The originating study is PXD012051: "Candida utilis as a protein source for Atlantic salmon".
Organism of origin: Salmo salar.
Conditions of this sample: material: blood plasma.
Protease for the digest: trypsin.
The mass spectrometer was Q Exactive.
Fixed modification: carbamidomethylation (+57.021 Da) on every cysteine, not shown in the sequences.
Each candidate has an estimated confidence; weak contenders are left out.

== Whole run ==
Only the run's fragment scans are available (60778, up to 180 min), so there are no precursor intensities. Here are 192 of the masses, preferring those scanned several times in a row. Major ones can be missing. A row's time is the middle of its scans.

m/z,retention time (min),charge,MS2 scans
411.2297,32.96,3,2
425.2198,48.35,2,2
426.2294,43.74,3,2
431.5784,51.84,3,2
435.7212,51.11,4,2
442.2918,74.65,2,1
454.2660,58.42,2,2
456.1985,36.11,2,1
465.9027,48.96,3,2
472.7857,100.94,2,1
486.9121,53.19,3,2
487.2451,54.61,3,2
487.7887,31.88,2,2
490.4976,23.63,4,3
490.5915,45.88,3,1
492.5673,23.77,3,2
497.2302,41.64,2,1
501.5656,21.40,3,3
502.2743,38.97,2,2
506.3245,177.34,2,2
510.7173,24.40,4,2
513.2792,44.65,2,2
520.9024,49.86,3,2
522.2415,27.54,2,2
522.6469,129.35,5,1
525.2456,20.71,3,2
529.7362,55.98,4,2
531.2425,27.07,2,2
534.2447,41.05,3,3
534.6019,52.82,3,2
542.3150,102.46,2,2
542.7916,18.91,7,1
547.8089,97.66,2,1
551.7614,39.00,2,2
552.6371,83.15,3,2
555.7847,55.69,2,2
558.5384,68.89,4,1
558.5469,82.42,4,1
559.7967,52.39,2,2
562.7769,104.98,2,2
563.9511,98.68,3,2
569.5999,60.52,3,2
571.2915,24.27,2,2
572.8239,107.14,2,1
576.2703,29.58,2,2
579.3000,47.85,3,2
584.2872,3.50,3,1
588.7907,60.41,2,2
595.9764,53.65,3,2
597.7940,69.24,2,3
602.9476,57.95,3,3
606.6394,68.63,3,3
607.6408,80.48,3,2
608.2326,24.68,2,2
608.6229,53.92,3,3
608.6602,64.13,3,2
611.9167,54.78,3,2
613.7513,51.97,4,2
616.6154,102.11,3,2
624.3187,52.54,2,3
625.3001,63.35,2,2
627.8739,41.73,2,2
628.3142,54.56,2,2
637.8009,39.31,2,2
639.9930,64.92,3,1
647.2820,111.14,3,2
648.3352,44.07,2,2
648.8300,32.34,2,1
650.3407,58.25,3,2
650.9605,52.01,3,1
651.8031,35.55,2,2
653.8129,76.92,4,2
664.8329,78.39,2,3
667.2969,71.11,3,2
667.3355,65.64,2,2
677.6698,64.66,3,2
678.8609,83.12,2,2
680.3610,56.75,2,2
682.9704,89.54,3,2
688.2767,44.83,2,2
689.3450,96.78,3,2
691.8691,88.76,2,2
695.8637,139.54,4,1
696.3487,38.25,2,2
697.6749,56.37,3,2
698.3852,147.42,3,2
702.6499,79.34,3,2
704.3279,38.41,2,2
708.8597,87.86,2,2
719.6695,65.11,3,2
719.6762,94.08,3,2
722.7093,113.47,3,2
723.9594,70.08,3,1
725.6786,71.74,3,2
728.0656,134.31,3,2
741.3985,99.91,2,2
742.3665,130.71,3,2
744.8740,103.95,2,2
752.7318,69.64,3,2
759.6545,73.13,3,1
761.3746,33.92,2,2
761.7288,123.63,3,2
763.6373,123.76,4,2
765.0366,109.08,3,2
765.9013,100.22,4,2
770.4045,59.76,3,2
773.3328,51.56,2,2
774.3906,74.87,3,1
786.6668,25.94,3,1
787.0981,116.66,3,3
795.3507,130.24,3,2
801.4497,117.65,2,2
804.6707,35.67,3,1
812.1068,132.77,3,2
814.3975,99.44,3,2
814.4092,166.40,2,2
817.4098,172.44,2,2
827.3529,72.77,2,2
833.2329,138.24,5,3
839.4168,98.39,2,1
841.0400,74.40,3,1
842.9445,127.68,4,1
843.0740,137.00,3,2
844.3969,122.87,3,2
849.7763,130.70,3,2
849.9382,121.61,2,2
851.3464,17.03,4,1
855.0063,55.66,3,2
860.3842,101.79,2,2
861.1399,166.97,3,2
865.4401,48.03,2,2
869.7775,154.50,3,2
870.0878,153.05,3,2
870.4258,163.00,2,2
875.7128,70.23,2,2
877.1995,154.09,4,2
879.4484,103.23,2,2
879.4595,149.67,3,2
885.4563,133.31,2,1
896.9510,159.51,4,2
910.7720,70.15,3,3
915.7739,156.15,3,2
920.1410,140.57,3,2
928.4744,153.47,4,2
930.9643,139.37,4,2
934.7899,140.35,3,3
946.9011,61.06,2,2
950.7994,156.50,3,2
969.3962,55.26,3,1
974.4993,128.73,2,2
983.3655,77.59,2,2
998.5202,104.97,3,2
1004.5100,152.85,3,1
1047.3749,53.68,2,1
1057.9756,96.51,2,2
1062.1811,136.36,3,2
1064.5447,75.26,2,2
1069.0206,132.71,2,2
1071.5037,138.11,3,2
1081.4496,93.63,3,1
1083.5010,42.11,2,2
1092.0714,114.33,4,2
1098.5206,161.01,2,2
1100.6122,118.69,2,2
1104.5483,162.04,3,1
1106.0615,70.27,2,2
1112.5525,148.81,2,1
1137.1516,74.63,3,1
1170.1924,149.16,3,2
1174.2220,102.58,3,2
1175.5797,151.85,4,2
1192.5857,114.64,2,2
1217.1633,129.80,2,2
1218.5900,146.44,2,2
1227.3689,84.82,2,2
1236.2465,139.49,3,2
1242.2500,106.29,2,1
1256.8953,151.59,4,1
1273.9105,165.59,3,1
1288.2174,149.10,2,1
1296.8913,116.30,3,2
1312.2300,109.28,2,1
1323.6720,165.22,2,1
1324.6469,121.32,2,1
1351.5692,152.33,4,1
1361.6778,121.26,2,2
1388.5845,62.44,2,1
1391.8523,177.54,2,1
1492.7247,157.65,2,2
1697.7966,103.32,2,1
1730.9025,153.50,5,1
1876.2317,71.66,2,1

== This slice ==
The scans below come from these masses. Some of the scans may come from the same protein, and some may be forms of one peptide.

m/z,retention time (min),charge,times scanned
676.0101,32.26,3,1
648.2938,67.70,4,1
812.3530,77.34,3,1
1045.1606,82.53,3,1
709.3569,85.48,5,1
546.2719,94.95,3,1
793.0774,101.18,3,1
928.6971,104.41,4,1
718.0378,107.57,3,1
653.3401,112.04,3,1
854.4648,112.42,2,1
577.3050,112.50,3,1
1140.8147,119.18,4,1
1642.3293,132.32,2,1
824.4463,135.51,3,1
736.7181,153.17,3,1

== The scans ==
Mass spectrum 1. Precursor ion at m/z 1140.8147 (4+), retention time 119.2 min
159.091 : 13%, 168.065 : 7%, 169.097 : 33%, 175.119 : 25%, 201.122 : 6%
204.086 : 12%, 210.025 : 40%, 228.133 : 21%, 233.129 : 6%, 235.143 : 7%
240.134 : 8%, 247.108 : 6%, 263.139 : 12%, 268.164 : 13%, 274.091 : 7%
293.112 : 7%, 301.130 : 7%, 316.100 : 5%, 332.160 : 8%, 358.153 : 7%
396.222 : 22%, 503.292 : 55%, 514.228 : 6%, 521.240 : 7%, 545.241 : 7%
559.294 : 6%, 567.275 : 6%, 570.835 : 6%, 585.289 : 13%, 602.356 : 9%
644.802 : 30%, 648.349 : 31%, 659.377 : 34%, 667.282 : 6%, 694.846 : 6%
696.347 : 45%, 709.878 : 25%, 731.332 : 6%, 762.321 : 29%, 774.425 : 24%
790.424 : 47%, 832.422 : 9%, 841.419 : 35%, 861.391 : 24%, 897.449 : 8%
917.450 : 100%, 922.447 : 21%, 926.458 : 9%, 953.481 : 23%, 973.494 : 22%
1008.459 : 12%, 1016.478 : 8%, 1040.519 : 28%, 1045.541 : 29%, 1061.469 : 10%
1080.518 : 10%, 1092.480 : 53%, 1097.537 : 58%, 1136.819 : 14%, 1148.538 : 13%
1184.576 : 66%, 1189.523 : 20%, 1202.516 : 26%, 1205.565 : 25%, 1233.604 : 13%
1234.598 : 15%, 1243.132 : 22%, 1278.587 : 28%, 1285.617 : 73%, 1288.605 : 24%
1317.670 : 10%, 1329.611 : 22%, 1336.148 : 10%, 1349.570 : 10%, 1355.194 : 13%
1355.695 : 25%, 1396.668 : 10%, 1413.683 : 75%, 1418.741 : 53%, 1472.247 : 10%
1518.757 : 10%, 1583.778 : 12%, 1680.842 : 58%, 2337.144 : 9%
Best match: AEFGGYHVAEQVVMVSFHSGYIFIQ[Deamidated]TDKPLYKPGDTVLCR - weak, 55% / AEFGGYHVAEQVVMVSFHSGYIFIQTDKPLYKPGDTVLCR at M+1 - very weak, 5%
From: Venom factor isoform X1 (LOC106592053, A0ABM3DZ83), if the peptide is right
Annotated peaks, taking the likeliest candidate: y1 175.119, internal-GYH 358.153, b12++ 644.802, y5 648.349, y12++ 709.878, b7 762.321, b8 861.391, y8 917.450, b17++ 926.458, y9 1045.541, b10 1061.469, b29+++ 1080.518, b21++ 1148.538, b11 1189.523, y21++ 1243.132, b23++ 1278.587, b12 1288.605, y23++ 1355.194, y23++ isotope 1355.695, y12 1418.741, y25++ 1472.247

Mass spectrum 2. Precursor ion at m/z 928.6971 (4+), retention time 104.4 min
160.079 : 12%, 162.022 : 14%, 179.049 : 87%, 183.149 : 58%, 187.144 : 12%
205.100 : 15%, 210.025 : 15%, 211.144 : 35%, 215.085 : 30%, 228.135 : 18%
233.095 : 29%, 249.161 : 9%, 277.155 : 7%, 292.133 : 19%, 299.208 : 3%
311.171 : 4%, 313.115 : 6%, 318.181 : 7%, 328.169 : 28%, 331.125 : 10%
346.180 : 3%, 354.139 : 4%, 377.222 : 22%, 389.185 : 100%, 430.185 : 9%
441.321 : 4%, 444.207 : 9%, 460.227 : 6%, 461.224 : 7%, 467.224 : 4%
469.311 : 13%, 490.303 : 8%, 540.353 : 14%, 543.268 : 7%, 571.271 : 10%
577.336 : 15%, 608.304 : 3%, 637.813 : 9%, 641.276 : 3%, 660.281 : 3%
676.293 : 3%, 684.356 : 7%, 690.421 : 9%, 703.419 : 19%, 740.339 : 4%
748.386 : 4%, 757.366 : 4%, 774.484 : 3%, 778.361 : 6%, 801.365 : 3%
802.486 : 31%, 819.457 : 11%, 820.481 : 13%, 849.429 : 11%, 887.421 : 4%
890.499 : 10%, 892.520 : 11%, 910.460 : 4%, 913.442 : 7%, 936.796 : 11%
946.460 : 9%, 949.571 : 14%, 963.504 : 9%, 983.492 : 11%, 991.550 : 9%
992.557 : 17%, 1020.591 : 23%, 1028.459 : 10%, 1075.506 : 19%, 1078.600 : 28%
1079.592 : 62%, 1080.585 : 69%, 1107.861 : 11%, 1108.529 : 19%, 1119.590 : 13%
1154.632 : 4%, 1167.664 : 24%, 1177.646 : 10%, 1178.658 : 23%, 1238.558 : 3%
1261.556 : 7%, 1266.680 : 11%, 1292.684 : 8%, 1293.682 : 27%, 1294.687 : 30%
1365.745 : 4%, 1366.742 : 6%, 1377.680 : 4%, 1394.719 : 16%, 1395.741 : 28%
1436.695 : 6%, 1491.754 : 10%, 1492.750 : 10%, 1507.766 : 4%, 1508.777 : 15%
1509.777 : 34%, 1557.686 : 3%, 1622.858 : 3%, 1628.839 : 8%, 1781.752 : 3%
Best match: KGLGLAYVFAFPNYSHCESVDKDHVINCVPIC at M+2 - strong, 85%
From: Complement component C8 gamma chain (CO8G, B9EM38)
Annotated peaks: y1 179.049, internal-GLG 228.135, y2 292.133, b3 299.208, internal-VFA 318.181, y3 389.185, a5 441.321, b5 469.311, b6 540.353, b7 703.419, a8 774.484, b8 802.486, b26+++ 983.492, b10 1020.591, b29+++ 1107.861, b11 1167.664, b15 1628.839

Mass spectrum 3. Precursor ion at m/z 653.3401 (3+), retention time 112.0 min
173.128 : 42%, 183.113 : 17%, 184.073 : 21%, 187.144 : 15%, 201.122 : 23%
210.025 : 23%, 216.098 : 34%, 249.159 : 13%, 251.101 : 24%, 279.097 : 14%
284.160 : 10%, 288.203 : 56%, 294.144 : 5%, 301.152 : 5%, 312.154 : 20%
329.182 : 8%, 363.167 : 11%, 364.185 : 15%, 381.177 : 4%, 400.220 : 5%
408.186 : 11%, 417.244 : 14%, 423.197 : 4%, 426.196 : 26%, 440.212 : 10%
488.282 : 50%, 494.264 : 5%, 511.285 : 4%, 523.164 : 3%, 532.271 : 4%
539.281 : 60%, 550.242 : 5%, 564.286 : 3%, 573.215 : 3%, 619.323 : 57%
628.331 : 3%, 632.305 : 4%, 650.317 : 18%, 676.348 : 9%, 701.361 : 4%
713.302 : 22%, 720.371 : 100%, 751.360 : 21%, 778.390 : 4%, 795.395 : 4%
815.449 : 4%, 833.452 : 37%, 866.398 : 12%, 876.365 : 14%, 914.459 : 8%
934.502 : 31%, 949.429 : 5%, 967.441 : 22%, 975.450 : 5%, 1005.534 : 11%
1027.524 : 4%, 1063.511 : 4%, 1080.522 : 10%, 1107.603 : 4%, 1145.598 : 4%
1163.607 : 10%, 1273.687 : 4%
Best match: [Gln->pyro-Glu]-QVTNLQQGTATLTMAEIR - very strong, 99%
From: Venom factor isoform X1 (LOC106592053, A0ABM3DZ83)
Annotated peaks: internal-VT-CO 173.128, a2 183.113, internal-VT 201.122, internal-TN 216.098, a3 284.160, y2 288.203, b3-H2O 294.144, b3 312.154, internal-TNL 329.182, y3-NH3 400.220, b4-H2O 408.186, y3 417.244, b4 426.196, y4 488.282, y9-H2O++ 494.264, a5 511.285, b5 539.281, y5 619.323, b6-NH3 650.317, y13-H2O++ 701.361, y6 720.371, b7 795.395, y7-H2O 815.449, y7 833.452, y8 934.502, y9 1005.534, y11-H2O 1145.598, y11 1163.607

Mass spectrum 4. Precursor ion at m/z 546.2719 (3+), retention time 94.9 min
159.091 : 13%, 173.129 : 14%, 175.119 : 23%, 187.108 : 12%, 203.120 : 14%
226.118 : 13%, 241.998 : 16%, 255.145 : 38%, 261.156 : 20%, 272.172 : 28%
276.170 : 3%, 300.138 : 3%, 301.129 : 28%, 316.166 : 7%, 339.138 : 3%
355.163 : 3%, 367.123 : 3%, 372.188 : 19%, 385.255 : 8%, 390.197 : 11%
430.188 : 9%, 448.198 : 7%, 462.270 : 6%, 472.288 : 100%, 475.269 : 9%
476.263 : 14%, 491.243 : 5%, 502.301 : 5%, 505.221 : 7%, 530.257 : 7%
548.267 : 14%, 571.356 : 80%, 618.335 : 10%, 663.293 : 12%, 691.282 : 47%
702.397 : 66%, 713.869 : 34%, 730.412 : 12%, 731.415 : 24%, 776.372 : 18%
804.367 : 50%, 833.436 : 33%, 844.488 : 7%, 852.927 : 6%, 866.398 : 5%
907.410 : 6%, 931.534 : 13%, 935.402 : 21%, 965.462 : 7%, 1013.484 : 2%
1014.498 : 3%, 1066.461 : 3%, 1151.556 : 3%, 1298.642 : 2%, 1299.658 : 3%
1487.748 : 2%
Best match: HYFGEGIMMVSIPR - very strong, 99%
From: a variant or close relative of Venom factor isoform X1 (LOC106592053, A0ABM3DZ83)
Annotated peaks: y1 175.119, internal-VS 187.108, y2-NH3 255.145, y2 272.172, b2 301.129, y3 385.255, b3-H2O 430.188, b3 448.198, y4 472.288, b4 505.221, y5 571.356, a6 663.293, b6 691.282, y6 702.397, a7 776.372, b7 804.367, y7 833.436, a8 907.410, b8 935.402

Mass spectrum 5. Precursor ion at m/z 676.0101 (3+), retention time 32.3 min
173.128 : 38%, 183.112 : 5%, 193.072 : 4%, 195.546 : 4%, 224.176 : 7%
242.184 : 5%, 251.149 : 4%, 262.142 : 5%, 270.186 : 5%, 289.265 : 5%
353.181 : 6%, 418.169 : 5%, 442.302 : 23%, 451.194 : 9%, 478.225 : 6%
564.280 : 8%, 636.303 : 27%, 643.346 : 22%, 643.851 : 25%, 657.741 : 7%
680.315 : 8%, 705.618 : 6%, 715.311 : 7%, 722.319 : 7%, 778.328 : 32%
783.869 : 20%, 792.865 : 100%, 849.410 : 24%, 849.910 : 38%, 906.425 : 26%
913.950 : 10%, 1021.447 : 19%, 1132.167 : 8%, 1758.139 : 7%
Best match: SIKLPSEHLDKGNEESSR - strong, 90%
From: Venom factor isoform X1 (LOC106592053, A0ABM3DZ83)
Annotated peaks: a2 173.128, b2-H2O 183.112, internal-IK 242.184, internal-HL 251.149, b5++ 270.186, b4 442.302, internal-PSEH 451.194, y4 478.225, internal-PSEHL 564.280, y11++ 636.303, y7 778.328, y14-H2O++ 783.869, y14++ 792.865, y15++ 849.410, y15++ isotope 849.910, y8 906.425, y9 1021.447

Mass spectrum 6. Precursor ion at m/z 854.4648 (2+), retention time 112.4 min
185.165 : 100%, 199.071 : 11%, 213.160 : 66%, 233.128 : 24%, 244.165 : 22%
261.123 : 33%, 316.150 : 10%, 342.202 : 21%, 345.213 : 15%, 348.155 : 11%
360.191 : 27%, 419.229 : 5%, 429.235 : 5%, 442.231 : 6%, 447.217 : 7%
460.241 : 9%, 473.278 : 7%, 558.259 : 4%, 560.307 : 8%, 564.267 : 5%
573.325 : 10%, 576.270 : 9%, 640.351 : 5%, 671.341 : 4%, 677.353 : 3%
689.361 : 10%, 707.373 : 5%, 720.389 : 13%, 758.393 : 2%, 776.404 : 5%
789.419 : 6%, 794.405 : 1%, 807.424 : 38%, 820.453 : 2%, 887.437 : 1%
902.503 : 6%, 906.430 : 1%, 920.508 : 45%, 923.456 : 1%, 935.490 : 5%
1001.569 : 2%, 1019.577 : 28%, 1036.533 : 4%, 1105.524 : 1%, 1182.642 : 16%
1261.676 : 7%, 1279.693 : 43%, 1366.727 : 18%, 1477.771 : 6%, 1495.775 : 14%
Best match: IVESPYVLSFIDTPK - very strong, 99%
From: Venom factor isoform X1 (LOC106592053, A0ABM3DZ83)
Annotated peaks: a2 185.165, b2 213.160, internal-PY-CO 233.128, y2 244.165, internal-PY 261.123, internal-VES 316.150, b3 342.202, y3 345.213, internal-SPY 348.155, internal-PYV 360.191, b4 429.235, y4-H2O 442.231, y4 460.241, internal-PYVL 473.278, internal-PYVLS 560.307, y5 573.325, y11++ 640.351, b6-H2O 671.341, internal-PYVLSF 707.373, y6 720.389, y7-H2O 789.419, y7 807.424, y8-H2O 902.503, y8 920.508, y9-H2O 1001.569, y9 1019.577, y10 1182.642, y11-H2O 1261.676, y11 1279.693, y12 1366.727, y13 1495.775

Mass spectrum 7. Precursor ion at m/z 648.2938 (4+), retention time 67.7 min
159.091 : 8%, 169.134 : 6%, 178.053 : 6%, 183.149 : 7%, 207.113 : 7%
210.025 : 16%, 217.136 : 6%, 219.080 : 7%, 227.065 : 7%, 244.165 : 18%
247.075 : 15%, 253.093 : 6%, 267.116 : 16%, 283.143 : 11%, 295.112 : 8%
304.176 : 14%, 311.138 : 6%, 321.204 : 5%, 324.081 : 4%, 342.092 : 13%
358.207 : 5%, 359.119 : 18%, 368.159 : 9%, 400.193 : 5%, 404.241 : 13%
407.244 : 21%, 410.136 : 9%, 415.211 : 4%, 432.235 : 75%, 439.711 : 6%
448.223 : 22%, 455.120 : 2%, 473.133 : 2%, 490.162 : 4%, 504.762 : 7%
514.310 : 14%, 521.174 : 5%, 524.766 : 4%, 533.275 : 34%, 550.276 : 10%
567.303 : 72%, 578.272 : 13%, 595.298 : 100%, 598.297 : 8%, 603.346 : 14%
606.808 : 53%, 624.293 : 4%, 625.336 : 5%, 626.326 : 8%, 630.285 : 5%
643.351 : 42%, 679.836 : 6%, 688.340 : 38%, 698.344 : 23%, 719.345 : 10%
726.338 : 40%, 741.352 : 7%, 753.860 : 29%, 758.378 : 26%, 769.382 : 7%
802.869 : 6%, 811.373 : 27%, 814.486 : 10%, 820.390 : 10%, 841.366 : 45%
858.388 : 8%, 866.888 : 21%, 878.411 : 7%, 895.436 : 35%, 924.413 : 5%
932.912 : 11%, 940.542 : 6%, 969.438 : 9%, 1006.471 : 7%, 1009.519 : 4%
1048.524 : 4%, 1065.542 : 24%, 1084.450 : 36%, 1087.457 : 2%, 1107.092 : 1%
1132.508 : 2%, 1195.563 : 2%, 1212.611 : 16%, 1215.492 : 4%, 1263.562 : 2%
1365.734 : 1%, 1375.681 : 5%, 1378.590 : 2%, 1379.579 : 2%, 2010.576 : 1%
Best match: RFQYMDQDMYFGLHDERNPK - very strong, 99%
From: Venom factor isoform X1 (LOC106592053, A0ABM3DZ83)
Annotated peaks: internal-MD-CO 219.080, y2 244.165, internal-MD 247.075, internal-HD 253.093, internal-YM-CO 267.116, internal-YF-CO 283.143, internal-YM 295.112, b2 304.176, internal-YF 311.138, y3 358.207, internal-DQD 359.119, internal-YFG 368.159, internal-ERN 400.193, a3 404.241, internal-YMD 410.136, b3-NH3 415.211, b3 432.235, y7-NH3++ 439.711, y7++ 448.223, internal-MDQD 490.162, y8++ 504.762, y4 514.310, y9-NH3++ 524.766, y9++ 533.275, a4 567.303, b4-NH3 578.272, b4 595.298, y10-NH3++ 598.297, y10++ 606.808, y5-H2O 625.336, y5-NH3 626.326, y5 643.351, y11++ 688.340, a5 698.344, b5 726.338, y6-NH3 741.352, y12++ 753.860, y6 758.378, y13++ 811.373, b6 841.366, y14-NH3++ 866.888, y7-NH3 878.411, y7 895.436, y15++ 932.912, y9-NH3 1048.524, y9 1065.542, b8 1084.450, y10 1212.611, b9 1215.492, y11 1375.681

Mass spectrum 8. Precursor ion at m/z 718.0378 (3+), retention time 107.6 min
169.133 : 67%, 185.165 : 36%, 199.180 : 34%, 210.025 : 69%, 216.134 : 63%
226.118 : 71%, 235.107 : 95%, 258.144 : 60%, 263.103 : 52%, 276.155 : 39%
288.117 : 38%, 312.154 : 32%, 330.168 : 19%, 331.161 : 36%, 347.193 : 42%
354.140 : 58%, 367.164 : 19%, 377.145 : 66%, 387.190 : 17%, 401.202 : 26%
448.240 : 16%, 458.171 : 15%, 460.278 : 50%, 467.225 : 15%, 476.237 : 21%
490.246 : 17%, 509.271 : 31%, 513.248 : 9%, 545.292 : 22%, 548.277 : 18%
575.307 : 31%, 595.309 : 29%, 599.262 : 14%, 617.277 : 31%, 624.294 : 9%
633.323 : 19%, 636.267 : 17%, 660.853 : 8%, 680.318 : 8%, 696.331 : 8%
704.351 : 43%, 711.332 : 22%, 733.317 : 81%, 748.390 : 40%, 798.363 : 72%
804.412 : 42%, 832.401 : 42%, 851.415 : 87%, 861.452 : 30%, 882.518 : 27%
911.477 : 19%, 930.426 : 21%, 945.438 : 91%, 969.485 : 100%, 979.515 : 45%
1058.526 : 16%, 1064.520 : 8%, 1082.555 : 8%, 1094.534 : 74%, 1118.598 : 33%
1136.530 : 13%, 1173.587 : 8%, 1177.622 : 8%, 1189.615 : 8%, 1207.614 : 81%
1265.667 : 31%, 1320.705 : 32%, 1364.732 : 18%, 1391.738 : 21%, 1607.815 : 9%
Best match: SKDTLSEAILDKFEDLAEK - very strong, 99%
From: Complement component C8 gamma chain (CO8G, B9EM38)
Annotated peaks: b2 216.134, y2-H2O 258.144, y2 276.155, internal-SEA 288.117, y3-NH3 330.168, b3 331.161, y3 347.193, internal-LSEA 401.202, y4 460.278, b5 545.292, y5 575.307, y10-H2O++ 595.309, y11++ 660.853, y6 704.351, y14++ 804.412, b8 832.401, y7 851.415, y16++ 911.477, y8 979.515, y9 1094.534, b11 1173.587, y10-H2O 1189.615, y10 1207.614, y11 1320.705, y12 1391.738, y14 1607.815

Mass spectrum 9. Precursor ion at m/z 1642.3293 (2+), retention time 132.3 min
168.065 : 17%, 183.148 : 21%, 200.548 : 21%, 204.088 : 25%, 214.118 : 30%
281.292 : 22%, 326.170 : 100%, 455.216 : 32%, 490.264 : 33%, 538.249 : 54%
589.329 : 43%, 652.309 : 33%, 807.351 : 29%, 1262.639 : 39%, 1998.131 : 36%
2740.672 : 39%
Best match: VNPIDETLPAQNIDIQQMGGPWYLVNAASK at M+1 - weak, 55%
From: Complement component C8 gamma chain (CO8G, B9EM38), if the peptide is right
Annotated peaks: b2 214.118, internal-PID 326.170, internal-PIDE 455.216, y5 490.264, y6 589.329, y12 1262.639

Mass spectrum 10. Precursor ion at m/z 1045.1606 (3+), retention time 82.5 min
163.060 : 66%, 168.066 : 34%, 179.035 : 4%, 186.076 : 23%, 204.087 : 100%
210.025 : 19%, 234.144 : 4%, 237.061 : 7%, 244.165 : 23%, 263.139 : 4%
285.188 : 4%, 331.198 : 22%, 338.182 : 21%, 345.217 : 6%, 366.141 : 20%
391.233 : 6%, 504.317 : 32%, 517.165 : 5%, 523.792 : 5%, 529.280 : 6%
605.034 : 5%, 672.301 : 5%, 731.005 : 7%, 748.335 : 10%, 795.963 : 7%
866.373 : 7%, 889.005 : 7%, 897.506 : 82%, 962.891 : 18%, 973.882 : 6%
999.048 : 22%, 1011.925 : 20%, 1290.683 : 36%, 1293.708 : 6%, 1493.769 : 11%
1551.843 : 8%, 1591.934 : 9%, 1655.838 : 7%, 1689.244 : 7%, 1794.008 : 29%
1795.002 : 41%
Best match: KYVLPAFN[Glycan:HexNAc2Hex7]VTLTPK at M+2 - strong, 90%
From: Venom factor isoform X1 (LOC106592053, A0ABM3DZ83)
Annotated peaks: oxonium HexNAc-2H2O 168.066, oxonium HexNAc-H2O 186.076, oxonium HexNAc 204.087, y2 244.165, internal-YV 263.139, y3 345.217, oxonium HexHexNAc 366.141, b3 391.233, b4 504.317, internal-PAFNV 529.280, Y0++ 795.963, Y1++ 897.506, Y2++ 999.048, Y1 1794.008, Y1 isotope 1795.002

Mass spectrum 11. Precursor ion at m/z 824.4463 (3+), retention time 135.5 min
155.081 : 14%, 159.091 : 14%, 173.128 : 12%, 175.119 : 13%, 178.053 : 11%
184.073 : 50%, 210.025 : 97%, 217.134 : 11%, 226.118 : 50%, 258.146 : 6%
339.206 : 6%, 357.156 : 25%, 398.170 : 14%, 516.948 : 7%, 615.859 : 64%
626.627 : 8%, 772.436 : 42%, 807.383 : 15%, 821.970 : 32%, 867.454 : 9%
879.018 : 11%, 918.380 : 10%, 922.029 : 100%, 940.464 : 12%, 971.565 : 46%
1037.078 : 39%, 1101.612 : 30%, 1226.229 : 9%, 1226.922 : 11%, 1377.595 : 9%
Best match: GDPGAMVSLVVVDNAVFLLNRQR at M+1 - strong, 90%
From: Venom factor isoform X1 (LOC106592053, A0ABM3DZ83)
Annotated peaks: internal-PG 155.081, y1 175.119, internal-PGA 226.118, internal-PGAM 357.156, b5 398.170, y10++ 615.859, y13++ 772.436, y14++ 821.970, y16++ 922.029, y17++ 971.565, y18++ 1037.078

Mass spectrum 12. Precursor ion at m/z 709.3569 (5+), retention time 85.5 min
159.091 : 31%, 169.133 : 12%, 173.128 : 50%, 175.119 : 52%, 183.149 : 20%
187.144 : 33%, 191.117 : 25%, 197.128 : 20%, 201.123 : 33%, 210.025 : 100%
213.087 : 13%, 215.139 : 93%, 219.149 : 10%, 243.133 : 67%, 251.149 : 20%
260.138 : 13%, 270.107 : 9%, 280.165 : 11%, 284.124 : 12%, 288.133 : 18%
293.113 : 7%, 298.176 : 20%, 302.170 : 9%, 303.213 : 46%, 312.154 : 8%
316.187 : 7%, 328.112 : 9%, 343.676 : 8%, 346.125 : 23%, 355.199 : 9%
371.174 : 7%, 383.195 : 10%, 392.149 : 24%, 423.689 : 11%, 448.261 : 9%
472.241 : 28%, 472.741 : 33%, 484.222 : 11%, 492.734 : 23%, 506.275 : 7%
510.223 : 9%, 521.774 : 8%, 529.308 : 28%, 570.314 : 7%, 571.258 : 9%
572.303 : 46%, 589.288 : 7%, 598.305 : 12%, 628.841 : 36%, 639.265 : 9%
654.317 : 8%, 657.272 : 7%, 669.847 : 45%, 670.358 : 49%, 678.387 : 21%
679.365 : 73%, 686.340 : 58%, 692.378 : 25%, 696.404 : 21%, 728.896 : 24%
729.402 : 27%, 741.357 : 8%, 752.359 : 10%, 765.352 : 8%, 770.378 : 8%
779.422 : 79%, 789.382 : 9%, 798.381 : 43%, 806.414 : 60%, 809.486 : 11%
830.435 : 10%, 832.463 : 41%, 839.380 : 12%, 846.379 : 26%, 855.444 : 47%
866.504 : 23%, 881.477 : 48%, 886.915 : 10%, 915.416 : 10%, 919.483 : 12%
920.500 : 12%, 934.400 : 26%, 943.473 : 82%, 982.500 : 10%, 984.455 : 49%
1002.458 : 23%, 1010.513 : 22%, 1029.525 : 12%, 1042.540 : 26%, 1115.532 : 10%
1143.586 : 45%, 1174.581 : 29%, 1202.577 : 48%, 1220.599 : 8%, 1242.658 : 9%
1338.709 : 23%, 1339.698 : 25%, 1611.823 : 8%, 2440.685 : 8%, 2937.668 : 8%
Best match: IESEESIYLESHGLDSPVTVTITVHNYPEKR - strong, 90%
From: Venom factor isoform X1 (LOC106592053, A0ABM3DZ83)
Annotated peaks: internal-PV-CO 169.133, internal-SI-CO 173.128, y1 175.119, internal-PV 197.128, internal-SI 201.123, a2 215.139, b2 243.133, internal-PVT-H2O 280.165, internal-PVT 298.176, a3 302.170, y2 303.213, b3-H2O 312.154, internal-TIT 316.187, internal-ESE-H2O 328.112, internal-ESE 346.125, internal-PEK 355.199, y7++ 472.241, y7++ isotope 472.741, y8++ 521.774, y4 529.308, y9++ 572.303, y10++ 628.841, b6-H2O 657.272, y11-H2O++ 670.358, y11++ 679.365, y5 692.378, y12++ 728.896, y12++ isotope 729.402, y13++ 779.422, y6-NH3 789.382, y6 806.414, y7 943.473, b18-H2O++ 984.455, y8 1042.540, y9 1143.586, y11-H2O 1339.698

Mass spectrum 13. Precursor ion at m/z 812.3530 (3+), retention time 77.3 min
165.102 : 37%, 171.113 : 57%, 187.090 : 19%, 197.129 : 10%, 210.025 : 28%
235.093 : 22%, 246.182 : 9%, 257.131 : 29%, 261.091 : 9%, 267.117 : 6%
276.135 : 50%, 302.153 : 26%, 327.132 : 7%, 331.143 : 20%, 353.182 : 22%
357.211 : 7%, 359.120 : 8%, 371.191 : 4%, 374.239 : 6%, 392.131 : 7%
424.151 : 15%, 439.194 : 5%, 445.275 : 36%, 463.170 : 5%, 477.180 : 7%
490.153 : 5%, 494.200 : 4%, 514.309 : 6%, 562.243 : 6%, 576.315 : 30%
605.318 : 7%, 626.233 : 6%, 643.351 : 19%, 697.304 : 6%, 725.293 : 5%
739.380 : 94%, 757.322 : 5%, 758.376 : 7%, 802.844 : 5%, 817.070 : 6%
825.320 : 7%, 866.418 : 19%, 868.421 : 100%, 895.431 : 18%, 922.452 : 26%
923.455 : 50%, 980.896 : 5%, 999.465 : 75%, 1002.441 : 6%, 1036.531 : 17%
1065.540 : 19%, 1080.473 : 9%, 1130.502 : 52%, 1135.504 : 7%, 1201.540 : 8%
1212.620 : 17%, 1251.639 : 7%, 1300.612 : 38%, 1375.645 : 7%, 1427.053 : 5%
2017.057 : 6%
Against scan 7, this peptide measures about 155.11 Da lighter. Recurring here: scan 7's y4, y5, y6, y7, y9 and y10.
Best match: FQYMDQ[Deamidated]DMYFGLHDERNPK - moderate, 70% / FQYMDQDMYFGLHDERNPK at M+1 - very weak, 20%
From: Venom factor isoform X1 (LOC106592053, A0ABM3DZ83)
Annotated peaks, taking the likeliest candidate: b2 276.135, b3 439.194, y4 514.309, y5 643.351, y6 758.376, y7 895.431, y9 1065.540, y17++ 1080.473, y18-H2O++ 1135.504, y10 1212.620

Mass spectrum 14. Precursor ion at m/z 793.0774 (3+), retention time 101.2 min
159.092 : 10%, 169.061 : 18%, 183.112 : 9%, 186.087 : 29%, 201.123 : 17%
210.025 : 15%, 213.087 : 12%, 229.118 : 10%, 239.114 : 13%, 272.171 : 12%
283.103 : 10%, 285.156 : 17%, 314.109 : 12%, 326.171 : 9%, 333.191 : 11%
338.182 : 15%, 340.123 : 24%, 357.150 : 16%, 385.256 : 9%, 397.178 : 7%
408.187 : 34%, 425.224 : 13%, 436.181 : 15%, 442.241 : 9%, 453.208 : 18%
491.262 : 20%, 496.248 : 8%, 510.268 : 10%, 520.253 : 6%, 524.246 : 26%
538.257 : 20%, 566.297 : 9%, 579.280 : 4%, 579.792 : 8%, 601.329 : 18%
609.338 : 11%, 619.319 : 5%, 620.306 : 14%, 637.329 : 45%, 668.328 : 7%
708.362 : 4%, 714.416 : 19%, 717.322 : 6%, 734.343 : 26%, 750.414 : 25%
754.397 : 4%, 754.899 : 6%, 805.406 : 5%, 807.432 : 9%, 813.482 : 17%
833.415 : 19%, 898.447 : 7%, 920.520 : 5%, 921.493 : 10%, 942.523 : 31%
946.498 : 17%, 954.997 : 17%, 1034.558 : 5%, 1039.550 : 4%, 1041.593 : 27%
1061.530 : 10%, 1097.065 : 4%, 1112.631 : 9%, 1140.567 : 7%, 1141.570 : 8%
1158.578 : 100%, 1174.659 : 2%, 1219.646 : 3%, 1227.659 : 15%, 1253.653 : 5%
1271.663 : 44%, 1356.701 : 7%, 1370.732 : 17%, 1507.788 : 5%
Best match: ANNGIIADTHVLPDIVNEGTWK - very strong, 99%
From: Venom factor isoform X1 (LOC106592053, A0ABM3DZ83)
Annotated peaks: Imm-W 159.092, b2-NH3 169.061, b2 186.087, internal-DI-CO 201.123, internal-PD 213.087, internal-DI 229.118, internal-TH 239.114, b3-NH3 283.103, internal-NGI 285.156, internal-LPD 326.171, y2 333.191, internal-THV 338.182, b4-NH3 340.123, b4 357.150, b5-NH3 453.208, y4 491.262, b6-NH3 566.297, y10++ 579.792, y5 620.306, b7-NH3 637.329, internal-PDIVNE 668.328, y6-NH3 717.322, y6 734.343, y13++ 754.397, y13++ isotope 754.899, y7 833.415, y8 946.498, y19++ 1039.550, y9 1061.530, y10-H2O 1140.567, y10-H2O isotope 1141.570, y10 1158.578, b12 1219.646, y11-H2O 1253.653, y11 1271.663, y12 1370.732, y13 1507.788

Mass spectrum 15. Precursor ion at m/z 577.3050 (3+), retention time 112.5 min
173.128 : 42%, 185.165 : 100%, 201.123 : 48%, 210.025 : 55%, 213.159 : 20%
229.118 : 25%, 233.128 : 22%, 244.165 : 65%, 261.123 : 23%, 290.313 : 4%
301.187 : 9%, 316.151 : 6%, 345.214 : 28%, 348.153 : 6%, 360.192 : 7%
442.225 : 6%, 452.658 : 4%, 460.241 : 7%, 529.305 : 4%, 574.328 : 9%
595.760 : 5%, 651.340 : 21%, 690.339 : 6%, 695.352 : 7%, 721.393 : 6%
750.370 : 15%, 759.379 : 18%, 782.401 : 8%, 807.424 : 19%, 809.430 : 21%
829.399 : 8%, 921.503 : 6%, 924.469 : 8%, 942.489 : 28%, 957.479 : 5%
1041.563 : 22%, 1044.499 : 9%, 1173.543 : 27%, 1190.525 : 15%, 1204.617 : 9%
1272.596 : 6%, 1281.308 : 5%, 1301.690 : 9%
Relative to scan 6, the neutral mass is about 21.98 Da heavier. The peaks in common include scan 6's b2, y2 and y3. Shifted by that mass: that scan's y7 to 829.399, y8 to 942.489, y9 to 1041.563, y10 to 1204.617, y11 to 1301.690.
Best match: IVESPYVLSFIDTPK with a sodium ion in place of a proton (+21.982 Da); the site is not settled - strong, 90%
From: Venom factor isoform X1 (LOC106592053, A0ABM3DZ83)
Annotated peaks: internal-LS-CO 173.128, a2 185.165, internal-LS 201.123, b2 213.159, internal-VE 229.118, internal-PY-CO 233.128, y2 244.165, internal-PY 261.123, internal-VES 316.151, y3 345.214, internal-SPY 348.153, internal-PYV 360.192, y11++ 651.340, y13-H2O++ 750.370, y13++ 759.379, y7 829.399, y8-H2O 924.469, y8 942.489, y9 1041.563, y10 1204.617, y11 1301.690

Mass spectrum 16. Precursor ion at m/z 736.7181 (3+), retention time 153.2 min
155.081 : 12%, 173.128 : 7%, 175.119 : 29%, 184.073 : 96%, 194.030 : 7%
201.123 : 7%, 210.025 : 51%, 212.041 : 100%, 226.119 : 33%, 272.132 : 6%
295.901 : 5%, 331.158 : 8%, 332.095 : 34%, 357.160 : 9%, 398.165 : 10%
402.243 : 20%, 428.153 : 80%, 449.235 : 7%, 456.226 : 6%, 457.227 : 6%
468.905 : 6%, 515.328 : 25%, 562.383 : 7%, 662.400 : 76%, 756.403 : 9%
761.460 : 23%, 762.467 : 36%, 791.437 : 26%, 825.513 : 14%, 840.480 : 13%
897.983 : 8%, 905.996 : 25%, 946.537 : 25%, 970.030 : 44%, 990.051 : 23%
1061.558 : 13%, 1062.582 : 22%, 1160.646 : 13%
Best match: unassigned

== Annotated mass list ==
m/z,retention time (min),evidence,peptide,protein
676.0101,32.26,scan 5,SIKLPSEHLDKGNEESSR,Venom factor isoform X1 (A0ABM3DZ83)
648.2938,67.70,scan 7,RFQYMDQDMYFGLHDERNPK,Venom factor isoform X1 (A0ABM3DZ83)
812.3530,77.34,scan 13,FQYMDQ[Deamidated]DMYFGLHDERNPK (uncertain),Venom factor isoform X1 (A0ABM3DZ83)
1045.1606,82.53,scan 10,KYVLPAFN[Glycan:HexNAc2Hex7]VTLTPK at M+2,Venom factor isoform X1 (A0ABM3DZ83)
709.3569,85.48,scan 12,IESEESIYLESHGLDSPVTVTITVHNYPEKR,Venom factor isoform X1 (A0ABM3DZ83)
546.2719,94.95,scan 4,HYFGEGIMMVSIPR,a variant or close relative of Venom factor isoform X1 (A0ABM3DZ83)
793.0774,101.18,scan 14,ANNGIIADTHVLPDIVNEGTWK,Venom factor isoform X1 (A0ABM3DZ83)
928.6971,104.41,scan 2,KGLGLAYVFAFPNYSHCESVDKDHVINCVPIC at M+2,CO8G
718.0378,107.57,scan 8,SKDTLSEAILDKFEDLAEK,CO8G
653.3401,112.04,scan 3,[Gln->pyro-Glu]-QVTNLQQGTATLTMAEIR,Venom factor isoform X1 (A0ABM3DZ83)
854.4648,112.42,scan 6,IVESPYVLSFIDTPK,Venom factor isoform X1 (A0ABM3DZ83)
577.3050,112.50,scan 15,"IVESPYVLSFIDTPK, carrying a sodium ion in place of a proton (+21.982 Da) at an undetermined site",Venom factor isoform X1 (A0ABM3DZ83)
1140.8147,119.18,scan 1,AEFGGYHVAEQVVMVSFHSGYIFIQ[Deamidated]TDKPLYKPGDTVLCR (uncertain),"Venom factor isoform X1 (A0ABM3DZ83), if the peptide is right"
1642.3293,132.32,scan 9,VNPIDETLPAQNIDIQQMGGPWYLVNAASK at M+1 (uncertain),"CO8G, if the peptide is right"
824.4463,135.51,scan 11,GDPGAMVSLVVVDNAVFLLNRQR at M+1,Venom factor isoform X1 (A0ABM3DZ83)
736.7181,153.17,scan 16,no label,-

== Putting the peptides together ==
- Scans 2 and 8: 2 peptides of Complement component C8 gamma chain (CO8G, B9EM38). These scans cover residues 171-221 of its 221 residues. Scan 9 may belong here too.
- Scans 3, 4, 5, 6, 7, 10, 11, 12, 13, 14 and 15: 10 peptides of Venom factor isoform X1 (LOC106592053, A0ABM3DZ83) or of its close relatives. Scan 1 may belong here too.